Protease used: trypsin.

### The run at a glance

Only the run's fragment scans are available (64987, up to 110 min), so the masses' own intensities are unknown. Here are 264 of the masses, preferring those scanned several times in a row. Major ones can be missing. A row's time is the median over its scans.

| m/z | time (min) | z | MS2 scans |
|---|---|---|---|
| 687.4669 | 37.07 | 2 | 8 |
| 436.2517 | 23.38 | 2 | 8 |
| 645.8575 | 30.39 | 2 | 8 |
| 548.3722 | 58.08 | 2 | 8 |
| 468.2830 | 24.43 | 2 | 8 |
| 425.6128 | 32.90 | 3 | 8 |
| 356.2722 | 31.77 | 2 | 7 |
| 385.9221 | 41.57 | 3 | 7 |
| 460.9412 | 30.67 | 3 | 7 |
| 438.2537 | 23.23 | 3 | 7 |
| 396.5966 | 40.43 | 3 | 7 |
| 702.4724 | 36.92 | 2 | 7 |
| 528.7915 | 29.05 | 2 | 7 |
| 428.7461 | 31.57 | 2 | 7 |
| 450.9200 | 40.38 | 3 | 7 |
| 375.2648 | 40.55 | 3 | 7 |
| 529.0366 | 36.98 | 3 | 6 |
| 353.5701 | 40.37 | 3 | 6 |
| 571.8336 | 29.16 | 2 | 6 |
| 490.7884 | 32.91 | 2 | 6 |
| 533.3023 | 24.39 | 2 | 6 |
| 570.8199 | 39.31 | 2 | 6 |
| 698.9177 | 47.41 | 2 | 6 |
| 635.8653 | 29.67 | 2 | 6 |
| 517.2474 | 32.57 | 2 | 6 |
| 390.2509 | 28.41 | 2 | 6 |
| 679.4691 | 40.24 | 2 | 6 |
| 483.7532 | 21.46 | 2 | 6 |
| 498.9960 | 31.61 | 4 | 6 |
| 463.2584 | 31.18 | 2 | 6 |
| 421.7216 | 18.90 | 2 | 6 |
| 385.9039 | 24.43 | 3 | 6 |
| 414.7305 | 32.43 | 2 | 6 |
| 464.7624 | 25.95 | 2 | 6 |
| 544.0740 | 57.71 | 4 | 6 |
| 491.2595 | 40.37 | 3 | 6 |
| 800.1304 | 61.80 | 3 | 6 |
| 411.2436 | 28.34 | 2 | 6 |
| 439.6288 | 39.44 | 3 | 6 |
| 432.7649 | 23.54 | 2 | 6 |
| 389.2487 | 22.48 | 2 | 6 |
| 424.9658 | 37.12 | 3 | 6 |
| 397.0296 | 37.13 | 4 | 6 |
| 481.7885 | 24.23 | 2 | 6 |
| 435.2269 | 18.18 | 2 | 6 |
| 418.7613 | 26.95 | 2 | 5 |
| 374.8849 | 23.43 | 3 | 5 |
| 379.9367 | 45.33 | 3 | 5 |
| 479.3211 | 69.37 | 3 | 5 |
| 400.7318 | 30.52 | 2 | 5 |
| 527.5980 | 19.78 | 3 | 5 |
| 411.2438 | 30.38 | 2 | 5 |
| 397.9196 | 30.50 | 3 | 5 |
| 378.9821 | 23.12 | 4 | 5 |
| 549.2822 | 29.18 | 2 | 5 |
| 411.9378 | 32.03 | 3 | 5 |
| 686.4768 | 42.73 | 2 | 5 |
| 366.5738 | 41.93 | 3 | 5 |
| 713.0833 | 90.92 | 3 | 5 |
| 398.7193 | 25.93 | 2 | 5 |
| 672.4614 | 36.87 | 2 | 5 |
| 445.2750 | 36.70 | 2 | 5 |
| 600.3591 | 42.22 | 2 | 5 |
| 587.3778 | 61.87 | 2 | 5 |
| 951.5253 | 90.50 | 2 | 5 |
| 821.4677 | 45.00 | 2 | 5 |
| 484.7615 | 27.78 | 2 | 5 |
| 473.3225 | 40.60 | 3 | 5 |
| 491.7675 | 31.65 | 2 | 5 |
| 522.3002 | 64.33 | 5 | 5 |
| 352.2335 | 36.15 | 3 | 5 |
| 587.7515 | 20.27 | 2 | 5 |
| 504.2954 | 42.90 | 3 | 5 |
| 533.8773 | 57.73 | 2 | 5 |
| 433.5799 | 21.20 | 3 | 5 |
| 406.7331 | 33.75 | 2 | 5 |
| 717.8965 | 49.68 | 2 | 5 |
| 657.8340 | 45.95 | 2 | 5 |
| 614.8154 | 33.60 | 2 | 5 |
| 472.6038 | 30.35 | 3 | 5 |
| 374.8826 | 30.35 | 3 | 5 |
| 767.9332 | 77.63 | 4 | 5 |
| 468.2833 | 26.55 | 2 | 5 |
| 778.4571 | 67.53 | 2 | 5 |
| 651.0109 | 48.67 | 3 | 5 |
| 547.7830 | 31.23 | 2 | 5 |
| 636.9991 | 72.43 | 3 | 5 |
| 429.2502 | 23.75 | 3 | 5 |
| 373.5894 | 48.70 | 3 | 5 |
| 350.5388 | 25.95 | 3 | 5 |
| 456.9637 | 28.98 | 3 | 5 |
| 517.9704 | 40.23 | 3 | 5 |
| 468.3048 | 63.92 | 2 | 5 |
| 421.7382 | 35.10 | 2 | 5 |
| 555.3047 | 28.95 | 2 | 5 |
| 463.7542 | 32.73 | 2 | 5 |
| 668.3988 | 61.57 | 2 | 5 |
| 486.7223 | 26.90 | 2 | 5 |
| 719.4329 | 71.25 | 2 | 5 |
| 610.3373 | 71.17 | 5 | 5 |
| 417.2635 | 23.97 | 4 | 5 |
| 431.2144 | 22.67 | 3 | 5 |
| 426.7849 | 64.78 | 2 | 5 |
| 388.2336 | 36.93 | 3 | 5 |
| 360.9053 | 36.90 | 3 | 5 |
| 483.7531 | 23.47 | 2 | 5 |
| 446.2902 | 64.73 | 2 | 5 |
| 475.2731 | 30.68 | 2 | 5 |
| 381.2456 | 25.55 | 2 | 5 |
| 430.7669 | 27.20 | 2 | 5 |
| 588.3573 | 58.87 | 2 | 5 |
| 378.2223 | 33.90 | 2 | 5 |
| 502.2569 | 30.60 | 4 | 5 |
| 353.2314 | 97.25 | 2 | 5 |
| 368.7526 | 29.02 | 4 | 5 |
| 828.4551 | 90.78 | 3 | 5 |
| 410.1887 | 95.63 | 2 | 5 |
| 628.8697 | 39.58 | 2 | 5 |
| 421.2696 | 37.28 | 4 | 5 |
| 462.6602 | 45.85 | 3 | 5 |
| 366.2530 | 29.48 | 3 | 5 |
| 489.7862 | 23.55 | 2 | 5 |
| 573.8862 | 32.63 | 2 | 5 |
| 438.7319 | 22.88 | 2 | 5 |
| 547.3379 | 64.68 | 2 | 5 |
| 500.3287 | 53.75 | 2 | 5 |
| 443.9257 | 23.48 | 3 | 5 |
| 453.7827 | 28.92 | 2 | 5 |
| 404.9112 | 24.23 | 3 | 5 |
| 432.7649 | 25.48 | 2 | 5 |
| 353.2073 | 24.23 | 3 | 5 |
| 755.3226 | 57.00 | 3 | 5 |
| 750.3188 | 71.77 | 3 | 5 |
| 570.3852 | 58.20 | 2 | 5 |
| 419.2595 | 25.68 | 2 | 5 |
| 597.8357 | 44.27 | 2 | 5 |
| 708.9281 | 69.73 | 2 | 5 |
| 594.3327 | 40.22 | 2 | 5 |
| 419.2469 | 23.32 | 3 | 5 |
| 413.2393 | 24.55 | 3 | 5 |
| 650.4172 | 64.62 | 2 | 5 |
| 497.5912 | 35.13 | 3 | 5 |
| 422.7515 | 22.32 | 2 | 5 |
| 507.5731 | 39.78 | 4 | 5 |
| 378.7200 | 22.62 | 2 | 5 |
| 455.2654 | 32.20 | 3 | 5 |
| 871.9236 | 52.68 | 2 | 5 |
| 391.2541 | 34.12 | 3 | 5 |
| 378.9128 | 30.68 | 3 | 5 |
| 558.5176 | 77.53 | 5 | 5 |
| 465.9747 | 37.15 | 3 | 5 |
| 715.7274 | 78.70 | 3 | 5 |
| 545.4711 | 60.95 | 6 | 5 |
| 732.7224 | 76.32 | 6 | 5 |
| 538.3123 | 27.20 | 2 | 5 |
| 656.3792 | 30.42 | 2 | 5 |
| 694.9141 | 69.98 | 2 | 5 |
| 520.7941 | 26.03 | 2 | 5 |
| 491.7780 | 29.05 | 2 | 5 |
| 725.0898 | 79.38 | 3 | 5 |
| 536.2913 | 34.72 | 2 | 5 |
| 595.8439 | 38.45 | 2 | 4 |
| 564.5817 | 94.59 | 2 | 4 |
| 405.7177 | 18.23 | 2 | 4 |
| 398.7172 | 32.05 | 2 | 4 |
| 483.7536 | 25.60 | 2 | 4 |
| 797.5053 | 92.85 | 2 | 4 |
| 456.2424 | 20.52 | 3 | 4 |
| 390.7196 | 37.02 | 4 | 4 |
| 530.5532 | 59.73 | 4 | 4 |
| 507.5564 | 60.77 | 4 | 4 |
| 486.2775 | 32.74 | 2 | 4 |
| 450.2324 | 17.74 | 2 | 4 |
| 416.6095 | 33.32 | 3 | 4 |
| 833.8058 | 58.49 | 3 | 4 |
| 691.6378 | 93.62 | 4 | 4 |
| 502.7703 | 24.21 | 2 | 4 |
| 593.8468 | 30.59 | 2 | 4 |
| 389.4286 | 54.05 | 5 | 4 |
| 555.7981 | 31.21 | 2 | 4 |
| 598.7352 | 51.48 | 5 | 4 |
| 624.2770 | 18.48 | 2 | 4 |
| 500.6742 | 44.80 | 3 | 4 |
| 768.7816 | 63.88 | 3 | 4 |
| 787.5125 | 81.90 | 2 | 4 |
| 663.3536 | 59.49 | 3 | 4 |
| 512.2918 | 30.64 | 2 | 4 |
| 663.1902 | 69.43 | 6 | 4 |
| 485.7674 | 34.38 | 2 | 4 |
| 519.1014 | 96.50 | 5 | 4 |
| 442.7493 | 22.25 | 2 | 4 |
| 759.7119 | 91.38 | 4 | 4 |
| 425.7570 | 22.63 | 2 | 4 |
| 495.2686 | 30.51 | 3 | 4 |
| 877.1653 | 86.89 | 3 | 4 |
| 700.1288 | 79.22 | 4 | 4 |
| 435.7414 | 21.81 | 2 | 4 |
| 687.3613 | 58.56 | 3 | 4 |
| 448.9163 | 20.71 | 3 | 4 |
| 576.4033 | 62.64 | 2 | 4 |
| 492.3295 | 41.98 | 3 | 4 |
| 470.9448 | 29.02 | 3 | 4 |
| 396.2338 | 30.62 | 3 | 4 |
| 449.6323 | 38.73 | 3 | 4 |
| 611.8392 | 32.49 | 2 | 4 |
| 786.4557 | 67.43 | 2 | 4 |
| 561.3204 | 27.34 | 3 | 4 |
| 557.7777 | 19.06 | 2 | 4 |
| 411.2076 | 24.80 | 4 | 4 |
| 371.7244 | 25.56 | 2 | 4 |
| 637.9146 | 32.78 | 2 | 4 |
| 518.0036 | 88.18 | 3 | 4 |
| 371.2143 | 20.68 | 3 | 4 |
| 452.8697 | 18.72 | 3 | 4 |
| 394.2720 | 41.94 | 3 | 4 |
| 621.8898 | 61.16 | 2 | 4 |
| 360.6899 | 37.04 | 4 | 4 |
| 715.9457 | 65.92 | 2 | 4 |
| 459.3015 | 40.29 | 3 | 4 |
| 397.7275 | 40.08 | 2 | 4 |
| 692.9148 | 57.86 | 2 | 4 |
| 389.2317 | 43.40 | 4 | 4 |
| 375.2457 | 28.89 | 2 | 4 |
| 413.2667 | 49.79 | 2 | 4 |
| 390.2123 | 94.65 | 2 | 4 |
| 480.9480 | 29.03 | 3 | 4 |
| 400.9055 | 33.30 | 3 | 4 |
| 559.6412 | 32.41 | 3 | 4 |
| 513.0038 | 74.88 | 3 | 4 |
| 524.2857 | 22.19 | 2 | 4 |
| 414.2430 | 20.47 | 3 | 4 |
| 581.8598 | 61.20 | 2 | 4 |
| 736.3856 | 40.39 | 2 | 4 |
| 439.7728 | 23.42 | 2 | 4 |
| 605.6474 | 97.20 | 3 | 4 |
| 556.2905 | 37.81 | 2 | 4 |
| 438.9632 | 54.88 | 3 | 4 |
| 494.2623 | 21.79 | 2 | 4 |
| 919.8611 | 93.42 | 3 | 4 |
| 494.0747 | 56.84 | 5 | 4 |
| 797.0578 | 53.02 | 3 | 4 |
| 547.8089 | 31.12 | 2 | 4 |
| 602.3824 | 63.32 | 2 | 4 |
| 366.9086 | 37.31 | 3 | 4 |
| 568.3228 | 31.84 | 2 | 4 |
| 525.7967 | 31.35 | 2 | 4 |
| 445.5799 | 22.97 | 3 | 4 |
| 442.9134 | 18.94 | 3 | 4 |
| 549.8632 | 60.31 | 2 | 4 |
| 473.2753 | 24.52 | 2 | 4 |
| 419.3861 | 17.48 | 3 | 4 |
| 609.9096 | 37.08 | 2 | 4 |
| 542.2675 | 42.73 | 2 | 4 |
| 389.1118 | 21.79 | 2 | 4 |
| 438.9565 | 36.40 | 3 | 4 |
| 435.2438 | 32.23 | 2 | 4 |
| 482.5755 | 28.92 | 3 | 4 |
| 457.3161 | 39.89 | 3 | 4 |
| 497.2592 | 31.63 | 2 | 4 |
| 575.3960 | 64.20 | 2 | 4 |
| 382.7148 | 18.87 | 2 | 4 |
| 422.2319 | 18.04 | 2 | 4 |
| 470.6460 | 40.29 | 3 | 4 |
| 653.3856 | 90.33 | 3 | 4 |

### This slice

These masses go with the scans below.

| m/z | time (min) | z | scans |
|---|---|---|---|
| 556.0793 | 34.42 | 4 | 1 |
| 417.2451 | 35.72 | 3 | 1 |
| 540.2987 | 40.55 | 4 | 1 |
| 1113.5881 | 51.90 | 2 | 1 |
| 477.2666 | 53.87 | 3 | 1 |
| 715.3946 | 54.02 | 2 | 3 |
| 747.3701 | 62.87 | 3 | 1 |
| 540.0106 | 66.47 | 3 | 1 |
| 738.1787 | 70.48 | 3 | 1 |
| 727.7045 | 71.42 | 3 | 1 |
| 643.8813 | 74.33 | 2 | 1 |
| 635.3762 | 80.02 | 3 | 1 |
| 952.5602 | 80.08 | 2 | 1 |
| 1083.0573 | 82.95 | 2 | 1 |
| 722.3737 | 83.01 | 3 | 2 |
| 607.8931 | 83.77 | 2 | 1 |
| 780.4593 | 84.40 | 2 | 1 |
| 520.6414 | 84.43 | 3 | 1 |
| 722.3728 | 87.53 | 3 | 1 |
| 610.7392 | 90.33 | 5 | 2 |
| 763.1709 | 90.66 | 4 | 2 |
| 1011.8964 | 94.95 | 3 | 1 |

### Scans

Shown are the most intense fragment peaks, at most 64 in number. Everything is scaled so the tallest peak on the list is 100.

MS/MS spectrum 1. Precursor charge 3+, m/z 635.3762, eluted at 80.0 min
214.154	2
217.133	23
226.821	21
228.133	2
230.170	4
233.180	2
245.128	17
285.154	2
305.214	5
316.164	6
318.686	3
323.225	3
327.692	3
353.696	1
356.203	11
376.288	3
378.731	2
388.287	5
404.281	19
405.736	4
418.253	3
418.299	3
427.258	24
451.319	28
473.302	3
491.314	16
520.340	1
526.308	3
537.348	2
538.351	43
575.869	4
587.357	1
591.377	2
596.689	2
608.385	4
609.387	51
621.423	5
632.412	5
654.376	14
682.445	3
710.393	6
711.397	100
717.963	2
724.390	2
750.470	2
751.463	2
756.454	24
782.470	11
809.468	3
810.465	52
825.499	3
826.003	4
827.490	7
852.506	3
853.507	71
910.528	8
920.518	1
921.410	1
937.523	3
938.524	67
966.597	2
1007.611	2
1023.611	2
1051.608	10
Leading candidate: (tmtpro)-VSYGVQIPFASK(tmtpro) [99%]
Annotation: 217.133 is PF-CO internal | 228.133 is VQ internal | 245.128 is PF internal | 285.154 is GVQ internal | 305.214 is cleaved tag | 316.164 is PFA internal | 376.288 is a1+ | 378.731 is y4++ | 404.281 is b1+ | 418.253 is y5-H2O++ | 427.258 is y5++ | 451.319 is y1+ | 473.302 is b2-H2O+ | 491.314 is b2+ | 520.340 is y2-H2O+ | 538.351 is y2+ | 591.377 is y3-H2O+ | 609.387 is y3+ | 654.376 is b3+ | 711.397 is b4+ | 756.454 is y4+ | 782.470 is a5+ | 810.465 is b5+ | 853.507 is y5+ | 910.528 is a6+ | 920.518 is b6-H2O+ | 938.524 is b6+ | 966.597 is y6+ | 1023.611 is a7+ | 1051.608 is b7+

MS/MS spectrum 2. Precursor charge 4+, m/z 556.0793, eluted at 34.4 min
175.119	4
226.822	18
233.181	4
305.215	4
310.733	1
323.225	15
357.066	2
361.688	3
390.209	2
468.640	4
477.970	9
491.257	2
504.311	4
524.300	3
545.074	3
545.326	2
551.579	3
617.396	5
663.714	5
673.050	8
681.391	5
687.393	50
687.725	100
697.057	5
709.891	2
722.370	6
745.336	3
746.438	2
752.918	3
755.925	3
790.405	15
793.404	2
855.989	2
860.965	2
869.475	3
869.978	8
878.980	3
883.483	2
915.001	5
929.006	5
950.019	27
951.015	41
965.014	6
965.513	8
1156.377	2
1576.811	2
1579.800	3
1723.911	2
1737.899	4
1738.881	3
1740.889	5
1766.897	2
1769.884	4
Leading candidate: no peptide assigned

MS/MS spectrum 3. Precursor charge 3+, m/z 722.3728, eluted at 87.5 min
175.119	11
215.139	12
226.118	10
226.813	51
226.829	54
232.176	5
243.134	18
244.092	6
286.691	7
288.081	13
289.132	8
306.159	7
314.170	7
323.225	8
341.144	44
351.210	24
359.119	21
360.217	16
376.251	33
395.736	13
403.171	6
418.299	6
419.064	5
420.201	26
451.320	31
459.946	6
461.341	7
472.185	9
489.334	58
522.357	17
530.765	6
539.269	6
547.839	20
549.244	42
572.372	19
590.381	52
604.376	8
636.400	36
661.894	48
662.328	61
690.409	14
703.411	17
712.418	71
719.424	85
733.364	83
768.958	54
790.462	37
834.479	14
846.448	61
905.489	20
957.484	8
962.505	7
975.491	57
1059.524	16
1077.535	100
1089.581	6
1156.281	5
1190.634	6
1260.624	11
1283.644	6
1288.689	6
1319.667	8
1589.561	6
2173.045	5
Leading candidate: (tmtpro)-ALTEAN(deam)GDIELAIENMR [99%]
Annotation: 175.119 is y1+ | 215.139 is LT internal | 243.134 is IE internal | 244.092 is EN internal | 288.081 is N(deam)GD internal | 289.132 is y2-NH3+ | 306.159 is y2+ | 314.170 is ELA internal | 359.119 is AN(deam)GD internal | 376.251 is b1+ | 403.171 is y3-NH3+ | 420.201 is y3+ | 461.341 is a2+ | 489.334 is b2+ | 549.244 is y4+ | 572.372 is b3-H2O+ | 590.381 is b3+ | 662.328 is y5+ | 719.424 is b4+ | 733.364 is y6+ | 790.462 is b5+ | 846.448 is y7+ | 905.489 is b6+ | 957.484 is y8-H2O+ | 962.505 is b7+ | 975.491 is y8+ | 1059.524 is b8-H2O+ | 1077.535 is b8+ | 1260.624 is y11+ | 1319.667 is b10+

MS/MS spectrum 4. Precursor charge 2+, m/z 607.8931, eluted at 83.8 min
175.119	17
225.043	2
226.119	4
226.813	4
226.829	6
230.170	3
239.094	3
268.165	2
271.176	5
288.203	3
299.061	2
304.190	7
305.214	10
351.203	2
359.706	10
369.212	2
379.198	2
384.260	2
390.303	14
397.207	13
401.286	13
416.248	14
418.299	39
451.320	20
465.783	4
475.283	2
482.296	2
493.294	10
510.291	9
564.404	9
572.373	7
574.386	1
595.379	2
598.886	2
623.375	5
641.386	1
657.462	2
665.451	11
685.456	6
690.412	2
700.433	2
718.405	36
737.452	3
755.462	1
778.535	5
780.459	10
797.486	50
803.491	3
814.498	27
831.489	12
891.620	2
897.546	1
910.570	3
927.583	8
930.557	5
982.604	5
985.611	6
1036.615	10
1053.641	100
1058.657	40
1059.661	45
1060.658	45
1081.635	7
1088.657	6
Leading candidate: (tmtpro)-LPGLEILR [99%]
Annotation: 175.119 is y1+ | 268.165 is PGL internal | 271.176 is y2-NH3+ | 288.203 is y2+ | 305.214 is cleaved tag | 384.260 is y3-NH3+ | 390.303 is a1+ | 397.207 is PGLE internal | 401.286 is y3+ | 418.299 is b1+ | 510.291 is PGLEI internal | 572.373 is b3+ | 598.886 is precursor-H2O++ | 623.375 is PGLEIL internal | 657.462 is a4+ | 685.456 is b4+ | 700.433 is y6+ | 780.459 is y7-NH3+ | 797.486 is y7+ | 814.498 is b5+ | 927.583 is b6+

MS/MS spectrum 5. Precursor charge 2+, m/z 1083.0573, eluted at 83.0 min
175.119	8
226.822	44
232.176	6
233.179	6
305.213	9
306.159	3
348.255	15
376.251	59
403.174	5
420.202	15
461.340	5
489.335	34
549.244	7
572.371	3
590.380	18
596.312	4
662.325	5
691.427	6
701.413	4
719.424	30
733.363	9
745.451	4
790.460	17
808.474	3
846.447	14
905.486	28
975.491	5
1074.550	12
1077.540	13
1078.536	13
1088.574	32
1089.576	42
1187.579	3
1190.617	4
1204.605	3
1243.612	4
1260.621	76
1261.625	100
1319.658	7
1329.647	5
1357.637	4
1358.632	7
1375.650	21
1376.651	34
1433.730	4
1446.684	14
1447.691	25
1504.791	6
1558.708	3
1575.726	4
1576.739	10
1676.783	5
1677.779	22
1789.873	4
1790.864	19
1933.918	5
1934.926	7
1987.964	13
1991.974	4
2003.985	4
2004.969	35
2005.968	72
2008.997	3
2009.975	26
The same neutral mass as scan 3, at another charge, but 5 min earlier. Shared peaks include scan 3's y2+, y3+, y4+, y5+, y6+, y7+, y8+ and y11+.
Leading candidate: (tmtpro)-ALTEAN(deam)GDIELAIENMR [99%]
Annotation: 175.119 is y1+ | 305.213 is cleaved tag | 306.159 is y2+ | 348.255 is a1+ | 376.251 is b1+ | 403.174 is y3-NH3+ | 420.202 is y3+ | 461.340 is a2+ | 489.335 is b2+ | 549.244 is y4+ | 572.371 is b3-H2O+ | 590.380 is b3+ | 662.325 is y5+ | 691.427 is a4+ | 701.413 is b4-H2O+ | 719.424 is b4+ | 733.363 is y6+ | 790.460 is b5+ | 846.447 is y7+ | 905.486 is b6+ | 975.491 is y8+ | 1074.550 is precursor-NH3++ | 1077.540 is b8+ | 1078.536 is b8+ 13C | 1088.574 is y9+ | 1089.576 is y9+ 13C | 1190.617 is b9+ | 1260.621 is y11+ | 1261.625 is y11+ 13C | 1319.658 is b10+ | 1357.637 is y12-H2O+ | 1358.632 is y12-NH3+ | 1375.650 is y12+ | 1376.651 is y12+ 13C | 1446.684 is y13+ | 1558.708 is y14-NH3+ | 1575.726 is y14+ | 1676.783 is y15+ | 1789.873 is y16+

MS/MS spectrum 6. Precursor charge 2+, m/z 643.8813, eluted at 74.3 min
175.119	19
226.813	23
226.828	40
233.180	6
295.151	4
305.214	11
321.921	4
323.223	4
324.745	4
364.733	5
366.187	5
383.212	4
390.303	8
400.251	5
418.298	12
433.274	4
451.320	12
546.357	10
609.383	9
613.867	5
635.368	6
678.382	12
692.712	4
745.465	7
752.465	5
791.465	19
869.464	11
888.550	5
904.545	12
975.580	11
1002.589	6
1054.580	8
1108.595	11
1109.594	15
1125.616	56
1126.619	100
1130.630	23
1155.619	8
Leading candidate: (tmtpro)-IMELIAHR [99%]
Annotation: 175.119 is y1+ | 295.151 is y2-NH3+ | 305.214 is cleaved tag | 366.187 is y3-NH3+ | 383.212 is y3+ | 390.303 is a1+ | 418.298 is b1+ | 609.383 is y5+ | 635.368 is precursor-NH3++ | 678.382 is b3+ | 791.465 is b4+ | 869.464 is y7+ | 904.545 is b5+ | 975.580 is b6+

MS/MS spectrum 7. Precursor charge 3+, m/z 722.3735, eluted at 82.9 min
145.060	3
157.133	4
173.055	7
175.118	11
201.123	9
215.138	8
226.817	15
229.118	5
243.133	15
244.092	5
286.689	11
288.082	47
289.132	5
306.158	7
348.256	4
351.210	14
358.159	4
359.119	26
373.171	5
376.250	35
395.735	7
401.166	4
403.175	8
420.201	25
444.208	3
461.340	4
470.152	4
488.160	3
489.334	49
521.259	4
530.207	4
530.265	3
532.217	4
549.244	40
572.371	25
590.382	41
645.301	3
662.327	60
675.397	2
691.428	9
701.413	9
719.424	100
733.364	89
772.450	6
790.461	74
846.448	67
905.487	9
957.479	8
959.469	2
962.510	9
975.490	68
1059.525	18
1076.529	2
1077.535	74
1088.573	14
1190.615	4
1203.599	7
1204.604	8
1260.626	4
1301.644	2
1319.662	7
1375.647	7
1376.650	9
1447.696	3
The same neutral mass as scan 5, at another charge and at about the same time. The peaks in common include scan 5's y4+, y5+, y6+, y7+, y8+, y9+, y11+ and y12+.
Leading candidate: (tmtpro)-ALTEAN(deam)GDIELAIENMR [99%]
Annotation: 145.060 is N(deam)G-CO internal | 173.055 is N(deam)G internal | 175.118 is y1+ | 201.123 is DI-CO internal | 215.138 is LT internal | 229.118 is DI internal | 243.133 is IE internal | 244.092 is EN internal | 288.082 is N(deam)GD internal | 289.132 is y2-NH3+ | 306.158 is y2+ | 348.256 is a1+ | 358.159 is DIE internal | 359.119 is AN(deam)GD internal | 376.250 is b1+ | 401.166 is N(deam)GDI internal | 403.175 is y3-NH3+ | 420.201 is y3+ | 461.340 is a2+ | 489.334 is b2+ | 532.217 is y4-NH3+ | 549.244 is y4+ | 572.371 is b3-H2O+ | 590.382 is b3+ | 645.301 is y5-NH3+ | 662.327 is y5+ | 691.428 is a4+ | 701.413 is b4-H2O+ | 719.424 is b4+ | 733.364 is y6+ | 772.450 is b5-H2O+ | 790.461 is b5+ | 846.448 is y7+ | 905.487 is b6+ | 957.479 is y8-H2O+ | 962.510 is b7+ | 975.490 is y8+ | 1059.525 is b8-H2O+ | 1077.535 is b8+ | 1088.573 is y9+ | 1190.615 is b9+ | 1203.599 is y10+ | 1204.604 is y10+ 13C | 1260.626 is y11+ | 1301.644 is b10-H2O+ | 1319.662 is b10+ | 1375.647 is y12+ | 1376.650 is y12+ 13C

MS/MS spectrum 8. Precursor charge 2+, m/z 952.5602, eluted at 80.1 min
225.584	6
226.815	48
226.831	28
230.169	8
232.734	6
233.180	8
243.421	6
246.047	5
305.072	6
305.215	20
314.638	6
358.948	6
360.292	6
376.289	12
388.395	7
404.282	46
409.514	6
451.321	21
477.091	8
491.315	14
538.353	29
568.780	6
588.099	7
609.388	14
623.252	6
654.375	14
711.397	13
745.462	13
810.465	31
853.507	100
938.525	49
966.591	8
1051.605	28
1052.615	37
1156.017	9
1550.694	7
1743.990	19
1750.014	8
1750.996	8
The same neutral mass as scan 1, at another charge and at about the same time. Recurring here: that scan's b5+, b6+, b7+, y1+, y2+, y3+, y5+ and y6+.
Leading candidate: (tmtpro)-VSYGVQIPFASK(tmtpro) [99%]
Annotation: 305.215 is cleaved tag | 376.289 is a1+ | 404.282 is b1+ | 451.321 is y1+ | 491.315 is b2+ | 538.353 is y2+ | 609.388 is y3+ | 654.375 is b3+ | 711.397 is b4+ | 810.465 is b5+ | 853.507 is y5+ | 938.525 is b6+ | 966.591 is y6+ | 1051.605 is b7+

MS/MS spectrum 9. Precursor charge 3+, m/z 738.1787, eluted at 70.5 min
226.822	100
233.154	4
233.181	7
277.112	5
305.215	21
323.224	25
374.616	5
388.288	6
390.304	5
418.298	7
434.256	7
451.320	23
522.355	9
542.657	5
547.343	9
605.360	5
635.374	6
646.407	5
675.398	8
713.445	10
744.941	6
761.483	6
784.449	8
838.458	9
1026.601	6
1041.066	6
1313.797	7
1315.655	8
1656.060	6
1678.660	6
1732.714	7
Leading candidate: no confident match

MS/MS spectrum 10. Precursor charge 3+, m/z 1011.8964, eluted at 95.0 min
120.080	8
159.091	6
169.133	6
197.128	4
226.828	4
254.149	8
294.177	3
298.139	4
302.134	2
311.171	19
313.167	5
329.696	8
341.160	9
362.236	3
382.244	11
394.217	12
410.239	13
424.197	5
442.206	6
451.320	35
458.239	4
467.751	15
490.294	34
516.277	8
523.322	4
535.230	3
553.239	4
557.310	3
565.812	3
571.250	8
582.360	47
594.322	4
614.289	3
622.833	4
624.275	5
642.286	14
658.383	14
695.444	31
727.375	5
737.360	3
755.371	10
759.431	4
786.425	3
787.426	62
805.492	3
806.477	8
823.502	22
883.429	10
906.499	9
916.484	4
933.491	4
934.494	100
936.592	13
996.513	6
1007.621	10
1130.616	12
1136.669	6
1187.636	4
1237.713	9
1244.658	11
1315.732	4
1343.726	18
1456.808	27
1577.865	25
Leading candidate: (tmtpro)-GQPAEFPVGGVIPGWTEALQLMK(tmtpro) [99%]
Annotation: 120.080 is Imm-F | 159.091 is Imm-W | 169.133 is PV-CO internal | 197.128 is PV internal | 254.149 is PVG internal | 298.139 is PAE internal | 302.134 is TEA internal | 311.171 is PVGG internal | 341.160 is PGW internal | 362.236 is b1+ | 410.239 is PVGGV internal | 442.206 is PGWT internal | 451.320 is y1+ | 490.294 is b2+ | 523.322 is PVGGVI internal | 571.250 is PGWTE internal | 582.360 is y2+ | 642.286 is PGWTEA internal | 658.383 is b4+ | 695.444 is y3+ | 759.431 is a5+ | 787.426 is b5+ | 805.492 is y4-H2O+ | 806.477 is y4-NH3+ | 823.502 is y4+ | 906.499 is a6+ | 916.484 is b6-H2O+ | 934.494 is b6+ | 936.592 is y5+ | 1007.621 is y6+ | 1130.616 is b8+ | 1136.669 is y7+ | 1187.636 is b9+ | 1237.713 is y8+ | 1244.658 is b10+ | 1315.732 is a11+ | 1343.726 is b11+ | 1456.808 is b12+ | 1577.865 is y11+

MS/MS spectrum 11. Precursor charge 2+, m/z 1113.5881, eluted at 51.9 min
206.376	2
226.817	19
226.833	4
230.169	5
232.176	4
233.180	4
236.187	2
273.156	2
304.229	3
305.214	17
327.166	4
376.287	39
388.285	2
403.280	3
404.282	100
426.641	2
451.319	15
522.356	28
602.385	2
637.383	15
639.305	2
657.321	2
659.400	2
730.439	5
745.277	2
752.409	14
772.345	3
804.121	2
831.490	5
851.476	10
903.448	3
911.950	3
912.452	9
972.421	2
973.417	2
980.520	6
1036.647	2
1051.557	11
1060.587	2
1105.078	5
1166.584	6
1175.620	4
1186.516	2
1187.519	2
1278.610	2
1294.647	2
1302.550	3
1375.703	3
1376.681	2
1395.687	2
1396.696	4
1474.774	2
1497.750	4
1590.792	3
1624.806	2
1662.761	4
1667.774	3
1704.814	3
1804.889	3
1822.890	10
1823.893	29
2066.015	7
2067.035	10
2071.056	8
Leading candidate: (tmtpro)-VPTGATTQDAEVDDAK(tmtpro) [99%]
Annotation: 305.214 is cleaved tag | 327.166 is PTGA internal | 376.287 is a1+ | 404.282 is b1+ | 451.319 is y1+ | 522.356 is y2+ | 602.385 is b3+ | 637.383 is y3+ | 639.305 is y9-NH3++ | 659.400 is b4+ | 730.439 is b5+ | 752.409 is y4+ | 831.490 is b6+ | 851.476 is y5+ | 903.448 is y15-NH3++ | 911.950 is y15++ | 980.520 is y6+ | 1051.557 is y7+ | 1060.587 is b8+ | 1105.078 is precursor-NH3++ | 1166.584 is y8+ | 1175.620 is b9+ | 1294.647 is y9+ | 1375.703 is b11+ | 1395.687 is y10+ | 1474.774 is b12+ | 1624.806 is y13+ | 1704.814 is b14+ | 1804.889 is y15-H2O+ | 1822.890 is y15+

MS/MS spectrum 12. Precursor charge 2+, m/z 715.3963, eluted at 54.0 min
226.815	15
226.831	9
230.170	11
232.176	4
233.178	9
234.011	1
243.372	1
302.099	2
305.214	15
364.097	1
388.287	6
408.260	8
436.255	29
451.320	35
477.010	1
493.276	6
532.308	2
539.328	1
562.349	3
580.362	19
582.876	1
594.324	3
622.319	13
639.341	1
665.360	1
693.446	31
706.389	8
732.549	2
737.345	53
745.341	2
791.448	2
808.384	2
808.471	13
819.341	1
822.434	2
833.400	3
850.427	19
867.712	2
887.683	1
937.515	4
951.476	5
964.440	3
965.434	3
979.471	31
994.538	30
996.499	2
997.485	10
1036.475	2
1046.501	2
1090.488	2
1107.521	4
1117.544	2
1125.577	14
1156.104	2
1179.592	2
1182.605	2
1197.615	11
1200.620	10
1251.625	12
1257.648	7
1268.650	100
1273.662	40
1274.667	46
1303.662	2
Leading candidate: (tmtpro)-MGEDLEK(tmtpro) [99%]
Annotation: 302.099 is GED internal | 305.214 is cleaved tag | 408.260 is a1+ | 436.255 is b1+ | 451.320 is y1+ | 493.276 is b2+ | 562.349 is y2-H2O+ | 580.362 is y2+ | 594.324 is a3+ | 622.319 is b3+ | 693.446 is y3+ | 706.389 is precursor-H2O++ | 737.345 is b4+ | 791.448 is y4-NH3+ | 808.471 is y4+ | 822.434 is a5+ | 850.427 is b5+ | 937.515 is y5+ | 951.476 is a6+ | 979.471 is b6+ | 994.538 is y6+

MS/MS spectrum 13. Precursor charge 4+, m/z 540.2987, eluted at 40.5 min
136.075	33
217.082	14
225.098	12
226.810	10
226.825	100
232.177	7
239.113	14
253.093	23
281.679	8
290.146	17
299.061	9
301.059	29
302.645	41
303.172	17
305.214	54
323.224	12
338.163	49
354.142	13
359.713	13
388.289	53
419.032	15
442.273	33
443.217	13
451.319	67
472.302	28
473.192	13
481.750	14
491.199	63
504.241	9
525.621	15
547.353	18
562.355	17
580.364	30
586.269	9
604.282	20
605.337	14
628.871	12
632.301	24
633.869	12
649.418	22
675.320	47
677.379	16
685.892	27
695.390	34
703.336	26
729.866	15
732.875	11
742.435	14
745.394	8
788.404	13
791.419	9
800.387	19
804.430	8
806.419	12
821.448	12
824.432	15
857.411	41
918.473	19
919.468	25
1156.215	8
Leading candidate: DHTHLALNK(tmtpro)EDEK(tmtpro) [99%]
Annotation: 225.098 is a2+ | 239.113 is HT internal | 253.093 is b2+ | 281.679 is y2-H2O++ | 302.645 is b5++ | 305.214 is cleaved tag | 338.163 is b6++ | 354.142 is b3+ | 443.217 is b8-NH3++ | 451.319 is y1+ | 473.192 is b4-H2O+ | 491.199 is b4+ | 547.353 is NK(tmtpro) internal | 562.355 is y2-H2O+ | 580.364 is y2+ | 586.269 is b5-H2O+ | 604.282 is b5+ | 628.871 is y5++ | 675.320 is b6+ | 677.379 is y3-H2O+ | 685.892 is y6++ | 695.390 is y3+ | 742.435 is y7++ | 788.404 is b7+ | 791.419 is NK(tmtpro)ED internal | 806.419 is y4-H2O+ | 824.432 is y4+

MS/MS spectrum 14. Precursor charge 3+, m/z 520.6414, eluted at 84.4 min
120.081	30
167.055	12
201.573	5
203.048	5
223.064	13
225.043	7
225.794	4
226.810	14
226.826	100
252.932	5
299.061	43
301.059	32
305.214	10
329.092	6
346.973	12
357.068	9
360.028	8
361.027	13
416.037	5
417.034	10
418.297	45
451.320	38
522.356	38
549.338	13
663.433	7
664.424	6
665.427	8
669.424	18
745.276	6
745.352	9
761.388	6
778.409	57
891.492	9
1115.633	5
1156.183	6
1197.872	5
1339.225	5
Leading candidate: (tmtpro)-LMNDLFAK(tmtpro) [99%]
Annotation: 120.081 is Imm-F | 305.214 is cleaved tag | 418.297 is b1+ | 451.320 is y1+ | 522.356 is y2+ | 549.338 is b2+ | 669.424 is y3+ | 761.388 is b4-NH3+ | 778.409 is b4+ | 891.492 is b5+

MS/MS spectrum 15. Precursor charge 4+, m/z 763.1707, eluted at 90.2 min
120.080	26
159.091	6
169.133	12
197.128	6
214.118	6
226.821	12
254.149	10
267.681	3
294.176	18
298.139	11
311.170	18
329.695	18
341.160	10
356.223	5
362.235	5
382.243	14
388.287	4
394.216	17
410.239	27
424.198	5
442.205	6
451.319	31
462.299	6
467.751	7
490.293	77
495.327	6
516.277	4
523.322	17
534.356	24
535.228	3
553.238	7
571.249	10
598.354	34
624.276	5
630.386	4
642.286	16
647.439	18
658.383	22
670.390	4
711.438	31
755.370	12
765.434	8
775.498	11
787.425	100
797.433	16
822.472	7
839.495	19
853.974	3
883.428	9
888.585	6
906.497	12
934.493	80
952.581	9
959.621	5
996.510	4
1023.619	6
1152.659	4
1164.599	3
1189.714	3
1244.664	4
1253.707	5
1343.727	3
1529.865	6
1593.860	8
Relative to scan 10, the neutral mass is about 15.99 Da heavier. The peaks in common include that scan's b1+, b2+, b4+, b5+, b6+, b10+, b11+ and y1+. Moved by the same mass: scan 10's y2+ to 598.354, y3+ to 711.438, y4+ to 839.495, y5+ to 952.581, y6+ to 1023.619.
Leading candidate: (tmtpro)-GQPAEFPVGGVIPGWTEALQLM(ox)K(tmtpro) [99%]
Annotation: 120.080 is Imm-F | 159.091 is Imm-W | 169.133 is PV-CO internal | 197.128 is PV internal | 214.118 is VGG internal | 254.149 is PVG internal | 298.139 is PAE internal | 311.170 is PVGG internal | 341.160 is PGW internal | 356.223 is y3++ | 362.235 is b1+ | 410.239 is PVGGV internal | 442.205 is PGWT internal | 451.319 is y1+ | 462.299 is a2+ | 490.293 is b2+ | 523.322 is PVGGVI internal | 534.356 is y2-CH4SO+ | 571.249 is PGWTE internal | 598.354 is y2+ | 630.386 is a4+ | 642.286 is PGWTEA internal | 647.439 is y3-CH4SO+ | 658.383 is b4+ | 711.438 is y3+ | 765.434 is y11-CH4SO++ | 775.498 is y4-CH4SO+ | 787.425 is b5+ | 797.433 is y11++ | 822.472 is y4-NH3+ | 839.495 is y4+ | 853.974 is y12++ | 888.585 is y5-CH4SO+ | 906.497 is a6+ | 934.493 is b6+ | 952.581 is y5+ | 959.621 is y6-CH4SO+ | 1023.619 is y6+ | 1152.659 is y7+ | 1189.714 is y8-CH4SO+ | 1244.664 is b10+ | 1253.707 is y8+ | 1343.727 is b11+ | 1529.865 is y11-CH4SO+ | 1593.860 is y11+

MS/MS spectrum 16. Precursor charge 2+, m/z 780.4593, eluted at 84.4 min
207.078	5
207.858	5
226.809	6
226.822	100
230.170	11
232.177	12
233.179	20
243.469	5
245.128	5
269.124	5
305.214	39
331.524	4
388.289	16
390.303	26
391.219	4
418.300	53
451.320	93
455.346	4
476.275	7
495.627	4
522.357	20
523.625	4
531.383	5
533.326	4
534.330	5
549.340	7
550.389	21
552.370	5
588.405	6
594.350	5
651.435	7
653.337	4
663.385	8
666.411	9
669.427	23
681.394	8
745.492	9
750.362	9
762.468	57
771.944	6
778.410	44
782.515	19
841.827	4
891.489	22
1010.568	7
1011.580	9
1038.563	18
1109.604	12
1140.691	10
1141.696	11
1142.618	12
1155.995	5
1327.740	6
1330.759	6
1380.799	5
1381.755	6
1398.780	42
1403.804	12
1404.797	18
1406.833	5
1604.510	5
Same neutral mass as scan 14, at another charge and at about the same time. Recurring here: scan 14's b1+, b2+, b4+, b5+, y1+, y2+ and y3+.
Leading candidate: (tmtpro)-LMNDLFAK(tmtpro) [99%]
Annotation: 305.214 is cleaved tag | 390.303 is a1+ | 418.300 is b1+ | 451.320 is y1+ | 522.357 is y2+ | 549.340 is b2+ | 663.385 is b3+ | 669.427 is y3+ | 771.944 is precursor-NH3++ | 778.410 is b4+ | 782.515 is y4+ | 891.489 is b5+ | 1010.568 is a6+ | 1011.580 is y6+ | 1038.563 is b6+ | 1109.604 is b7+ | 1142.618 is y7+

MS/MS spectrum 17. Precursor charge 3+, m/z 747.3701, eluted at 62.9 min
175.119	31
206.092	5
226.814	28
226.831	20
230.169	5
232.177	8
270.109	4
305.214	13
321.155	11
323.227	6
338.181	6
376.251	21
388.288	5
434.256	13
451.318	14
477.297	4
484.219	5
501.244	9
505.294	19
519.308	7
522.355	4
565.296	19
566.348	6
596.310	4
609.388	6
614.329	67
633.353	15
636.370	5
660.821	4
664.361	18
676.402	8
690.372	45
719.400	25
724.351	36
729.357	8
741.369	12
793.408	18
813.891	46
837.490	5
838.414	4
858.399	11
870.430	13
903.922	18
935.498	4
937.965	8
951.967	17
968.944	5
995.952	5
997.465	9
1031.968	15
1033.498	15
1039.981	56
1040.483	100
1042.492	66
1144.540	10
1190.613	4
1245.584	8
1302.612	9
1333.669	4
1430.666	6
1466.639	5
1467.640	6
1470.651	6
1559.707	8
Leading candidate: (tmtpro)-EMVEQGTFREDLYYR [99%]
Annotation: 175.119 is y1+ | 305.214 is cleaved tag | 321.155 is y2-NH3+ | 338.181 is y2+ | 434.256 is b1+ | 484.219 is y3-NH3+ | 501.244 is y3+ | 565.296 is b2+ | 614.329 is y4+ | 636.370 is a3+ | 664.361 is b3+ | 724.351 is y11++ | 729.357 is y5+ | 741.369 is precursor-H2O+++ | 793.408 is b4+ | 813.891 is b11++ | 838.414 is y13++ | 858.399 is y6+ | 870.430 is b12++ | 903.922 is y14++ | 951.967 is b13++ | 997.465 is y7-NH3+ | 1033.498 is b14++ | 1144.540 is y8-NH3+ | 1245.584 is y9-NH3+ | 1302.612 is y10-NH3+ | 1430.666 is y11-NH3+ | 1559.707 is y12-NH3+

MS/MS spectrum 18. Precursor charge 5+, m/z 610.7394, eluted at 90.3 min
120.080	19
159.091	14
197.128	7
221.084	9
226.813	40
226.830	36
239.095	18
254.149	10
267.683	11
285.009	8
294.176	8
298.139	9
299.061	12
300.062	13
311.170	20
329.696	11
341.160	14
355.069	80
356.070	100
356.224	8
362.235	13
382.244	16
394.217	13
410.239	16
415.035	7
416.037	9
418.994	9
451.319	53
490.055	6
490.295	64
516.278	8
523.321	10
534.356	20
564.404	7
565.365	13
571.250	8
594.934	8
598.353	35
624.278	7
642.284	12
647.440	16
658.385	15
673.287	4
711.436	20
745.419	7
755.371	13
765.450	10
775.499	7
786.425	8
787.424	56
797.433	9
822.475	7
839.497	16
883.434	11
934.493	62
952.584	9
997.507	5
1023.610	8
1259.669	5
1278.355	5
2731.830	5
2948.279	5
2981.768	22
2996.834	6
The same neutral mass as scan 15, at another charge and at about the same time. Recurring here: that scan's y1+, y2+, y3+, y3++, y4+, y5+, y6+ and y11++.
Leading candidate: (tmtpro)-GQPAEFPVGGVIPGWTEALQLM(ox)K(tmtpro) [99%]
Annotation: 120.080 is Imm-F | 159.091 is Imm-W | 254.149 is PVG internal | 298.139 is PAE internal | 311.170 is PVGG internal | 341.160 is PGW internal | 356.224 is y3++ | 362.235 is b1+ | 410.239 is PVGGV internal | 451.319 is y1+ | 490.295 is b2+ | 523.321 is PVGGVI internal | 534.356 is y2-CH4SO+ | 571.250 is PGWTE internal | 598.353 is y2+ | 642.284 is PGWTEA internal | 647.440 is y3-CH4SO+ | 658.385 is b4+ | 711.436 is y3+ | 775.499 is y4-CH4SO+ | 787.424 is b5+ | 797.433 is y11++ | 822.475 is y4-NH3+ | 839.497 is y4+ | 934.493 is b6+ | 952.584 is y5+ | 1023.610 is y6+

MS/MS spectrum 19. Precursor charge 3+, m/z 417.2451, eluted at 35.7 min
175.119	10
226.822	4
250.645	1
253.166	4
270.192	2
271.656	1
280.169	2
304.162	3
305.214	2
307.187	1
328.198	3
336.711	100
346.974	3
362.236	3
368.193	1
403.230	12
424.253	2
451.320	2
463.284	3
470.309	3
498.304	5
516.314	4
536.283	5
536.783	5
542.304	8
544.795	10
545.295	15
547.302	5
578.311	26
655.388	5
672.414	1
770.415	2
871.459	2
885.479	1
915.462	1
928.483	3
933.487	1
Leading candidate: (tmtpro)-GTDLRVER [99%]
Annotation: 175.119 is y1+ | 270.192 is LR internal | 271.656 is y4-NH3++ | 280.169 is y4++ | 304.162 is y2+ | 305.214 is cleaved tag | 328.198 is y5-NH3++ | 336.711 is y5++ | 362.236 is b1+ | 403.230 is y3+ | 424.253 is b5++ | 463.284 is b2+ | 498.304 is LRVE internal | 542.304 is y4-NH3+ | 578.311 is b3+ | 655.388 is y5-NH3+ | 672.414 is y5+ | 770.415 is y6-NH3+ | 871.459 is y7-NH3+

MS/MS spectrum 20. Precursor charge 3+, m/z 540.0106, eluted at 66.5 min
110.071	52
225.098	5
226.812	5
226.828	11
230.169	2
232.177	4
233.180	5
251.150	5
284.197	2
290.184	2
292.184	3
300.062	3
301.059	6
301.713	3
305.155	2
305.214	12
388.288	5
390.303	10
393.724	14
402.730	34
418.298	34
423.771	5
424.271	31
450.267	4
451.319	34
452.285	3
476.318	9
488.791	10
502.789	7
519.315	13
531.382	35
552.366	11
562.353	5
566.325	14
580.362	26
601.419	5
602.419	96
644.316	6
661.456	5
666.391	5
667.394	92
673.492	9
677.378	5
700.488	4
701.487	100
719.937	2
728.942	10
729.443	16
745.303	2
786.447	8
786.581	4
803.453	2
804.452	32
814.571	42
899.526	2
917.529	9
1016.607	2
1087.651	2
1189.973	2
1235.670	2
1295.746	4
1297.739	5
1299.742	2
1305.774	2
Leading candidate: (tmtpro)-IIAVIHSEK(tmtpro) [99%]
Annotation: 110.071 is Imm-H | 225.098 is HS internal | 251.150 is IH internal | 284.197 is IAV internal | 305.214 is cleaved tag | 390.303 is a1+ | 393.724 is y4-H2O++ | 402.730 is y4++ | 418.298 is b1+ | 450.267 is y5-H2O++ | 451.319 is y1+ | 476.318 is b6++ | 531.382 is b2+ | 562.353 is y2-H2O+ | 580.362 is y2+ | 602.419 is b3+ | 667.394 is y3+ | 673.492 is a4+ | 701.487 is b4+ | 786.447 is y4-H2O+ | 786.581 is a5+ | 804.452 is y4+ | 814.571 is b5+ | 899.526 is y5-H2O+ | 917.529 is y5+ | 1016.607 is y6+ | 1087.651 is y7+

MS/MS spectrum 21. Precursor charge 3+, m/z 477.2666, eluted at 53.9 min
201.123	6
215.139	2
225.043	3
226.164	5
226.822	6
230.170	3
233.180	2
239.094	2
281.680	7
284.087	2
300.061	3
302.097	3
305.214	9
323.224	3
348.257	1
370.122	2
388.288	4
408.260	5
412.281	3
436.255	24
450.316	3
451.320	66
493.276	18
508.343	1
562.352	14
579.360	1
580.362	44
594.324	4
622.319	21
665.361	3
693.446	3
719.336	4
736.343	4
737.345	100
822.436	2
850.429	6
The same neutral mass as scan 12, in a different charge state and at about the same time. Recurring here: scan 12's b1+, b2+, b3+, b4+, b5+, y1+, y2+ and y3+.
Leading candidate: (tmtpro)-MGEDLEK(tmtpro) [99%]
Annotation: 226.164 is y1++ | 281.680 is y2-H2O++ | 284.087 is GED-H2O internal | 302.097 is GED internal | 305.214 is cleaved tag | 408.260 is a1+ | 436.255 is b1+ | 451.320 is y1+ | 493.276 is b2+ | 562.352 is y2-H2O+ | 580.362 is y2+ | 594.324 is a3+ | 622.319 is b3+ | 693.446 is y3+ | 719.336 is b4-H2O+ | 737.345 is b4+ | 822.436 is a5+ | 850.429 is b5+

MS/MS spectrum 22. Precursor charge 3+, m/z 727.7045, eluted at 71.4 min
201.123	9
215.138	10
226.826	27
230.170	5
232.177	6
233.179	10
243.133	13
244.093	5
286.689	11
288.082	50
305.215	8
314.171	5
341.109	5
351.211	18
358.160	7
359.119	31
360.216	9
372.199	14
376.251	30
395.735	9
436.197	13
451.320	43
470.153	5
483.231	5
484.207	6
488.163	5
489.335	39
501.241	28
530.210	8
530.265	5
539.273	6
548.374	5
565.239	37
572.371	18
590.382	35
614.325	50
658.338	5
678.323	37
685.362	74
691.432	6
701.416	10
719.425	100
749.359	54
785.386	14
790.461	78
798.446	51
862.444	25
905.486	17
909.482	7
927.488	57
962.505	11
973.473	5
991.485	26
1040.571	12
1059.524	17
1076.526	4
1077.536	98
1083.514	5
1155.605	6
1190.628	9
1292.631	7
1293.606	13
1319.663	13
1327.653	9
Against scan 5, the neutral mass is about 15.99 Da heavier. Shared peaks include scan 5's b2+, b3+, b4+, b5+, b6+, b8+, b9+ and b10+. Shifted by that mass: scan 5's y3+ to 436.197, y4+ to 565.239, y5+ to 678.323, y6+ to 749.359, y7+ to 862.444.
Leading candidate: (tmtpro)-ALTEAN(deam)GDIELAIENM(ox)R [99%]
Annotation: 215.138 is LT internal | 243.133 is IE internal | 244.093 is EN internal | 288.082 is N(deam)GD internal | 305.215 is cleaved tag | 314.171 is ELA internal | 358.160 is DIE internal | 359.119 is AN(deam)GD internal | 372.199 is y3-CH4SO+ | 376.251 is b1+ | 436.197 is y3+ | 489.335 is b2+ | 501.241 is y4-CH4SO+ | 565.239 is y4+ | 572.371 is b3-H2O+ | 590.382 is b3+ | 614.325 is y5-CH4SO+ | 678.323 is y5+ | 685.362 is y6-CH4SO+ | 691.432 is a4+ | 701.416 is b4-H2O+ | 719.425 is b4+ | 749.359 is y6+ | 790.461 is b5+ | 798.446 is y7-CH4SO+ | 862.444 is y7+ | 905.486 is b6+ | 927.488 is y8-CH4SO+ | 962.505 is b7+ | 973.473 is y8-H2O+ | 991.485 is y8+ | 1040.571 is y9-CH4SO+ | 1059.524 is b8-H2O+ | 1077.536 is b8+ | 1155.605 is y10-CH4SO+ | 1190.628 is b9+ | 1319.663 is b10+ | 1327.653 is y12-CH4SO+

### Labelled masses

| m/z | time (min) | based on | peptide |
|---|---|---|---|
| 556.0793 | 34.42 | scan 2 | unassigned |
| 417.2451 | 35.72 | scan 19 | (tmtpro)-GTDLRVER |
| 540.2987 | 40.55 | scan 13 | DHTHLALNK(tmtpro)EDEK(tmtpro) |
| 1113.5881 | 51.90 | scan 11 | (tmtpro)-VPTGATTQDAEVDDAK(tmtpro) |
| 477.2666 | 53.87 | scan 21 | (tmtpro)-MGEDLEK(tmtpro) |
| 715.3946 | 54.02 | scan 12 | (tmtpro)-MGEDLEK(tmtpro) |
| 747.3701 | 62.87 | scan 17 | (tmtpro)-EMVEQGTFREDLYYR |
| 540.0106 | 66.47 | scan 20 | (tmtpro)-IIAVIHSEK(tmtpro) |
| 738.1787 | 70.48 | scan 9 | unassigned |
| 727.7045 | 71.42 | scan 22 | (tmtpro)-ALTEAN(deam)GDIELAIENM(ox)R |
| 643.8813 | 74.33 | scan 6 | (tmtpro)-IMELIAHR |
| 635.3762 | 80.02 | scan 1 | (tmtpro)-VSYGVQIPFASK(tmtpro) |
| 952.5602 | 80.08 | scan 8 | (tmtpro)-VSYGVQIPFASK(tmtpro) |
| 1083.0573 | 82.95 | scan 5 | (tmtpro)-ALTEAN(deam)GDIELAIENMR |
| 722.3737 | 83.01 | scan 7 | (tmtpro)-ALTEAN(deam)GDIELAIENMR |
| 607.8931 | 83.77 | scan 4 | (tmtpro)-LPGLEILR |
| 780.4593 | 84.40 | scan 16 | (tmtpro)-LMNDLFAK(tmtpro) |
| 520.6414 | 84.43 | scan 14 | (tmtpro)-LMNDLFAK(tmtpro) |
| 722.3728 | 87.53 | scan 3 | (tmtpro)-ALTEAN(deam)GDIELAIENMR |
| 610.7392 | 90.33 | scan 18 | (tmtpro)-GQPAEFPVGGVIPGWTEALQLM(ox)K(tmtpro) |
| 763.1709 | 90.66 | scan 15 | (tmtpro)-GQPAEFPVGGVIPGWTEALQLM(ox)K(tmtpro) |
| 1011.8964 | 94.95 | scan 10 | (tmtpro)-GQPAEFPVGGVIPGWTEALQLMK(tmtpro) |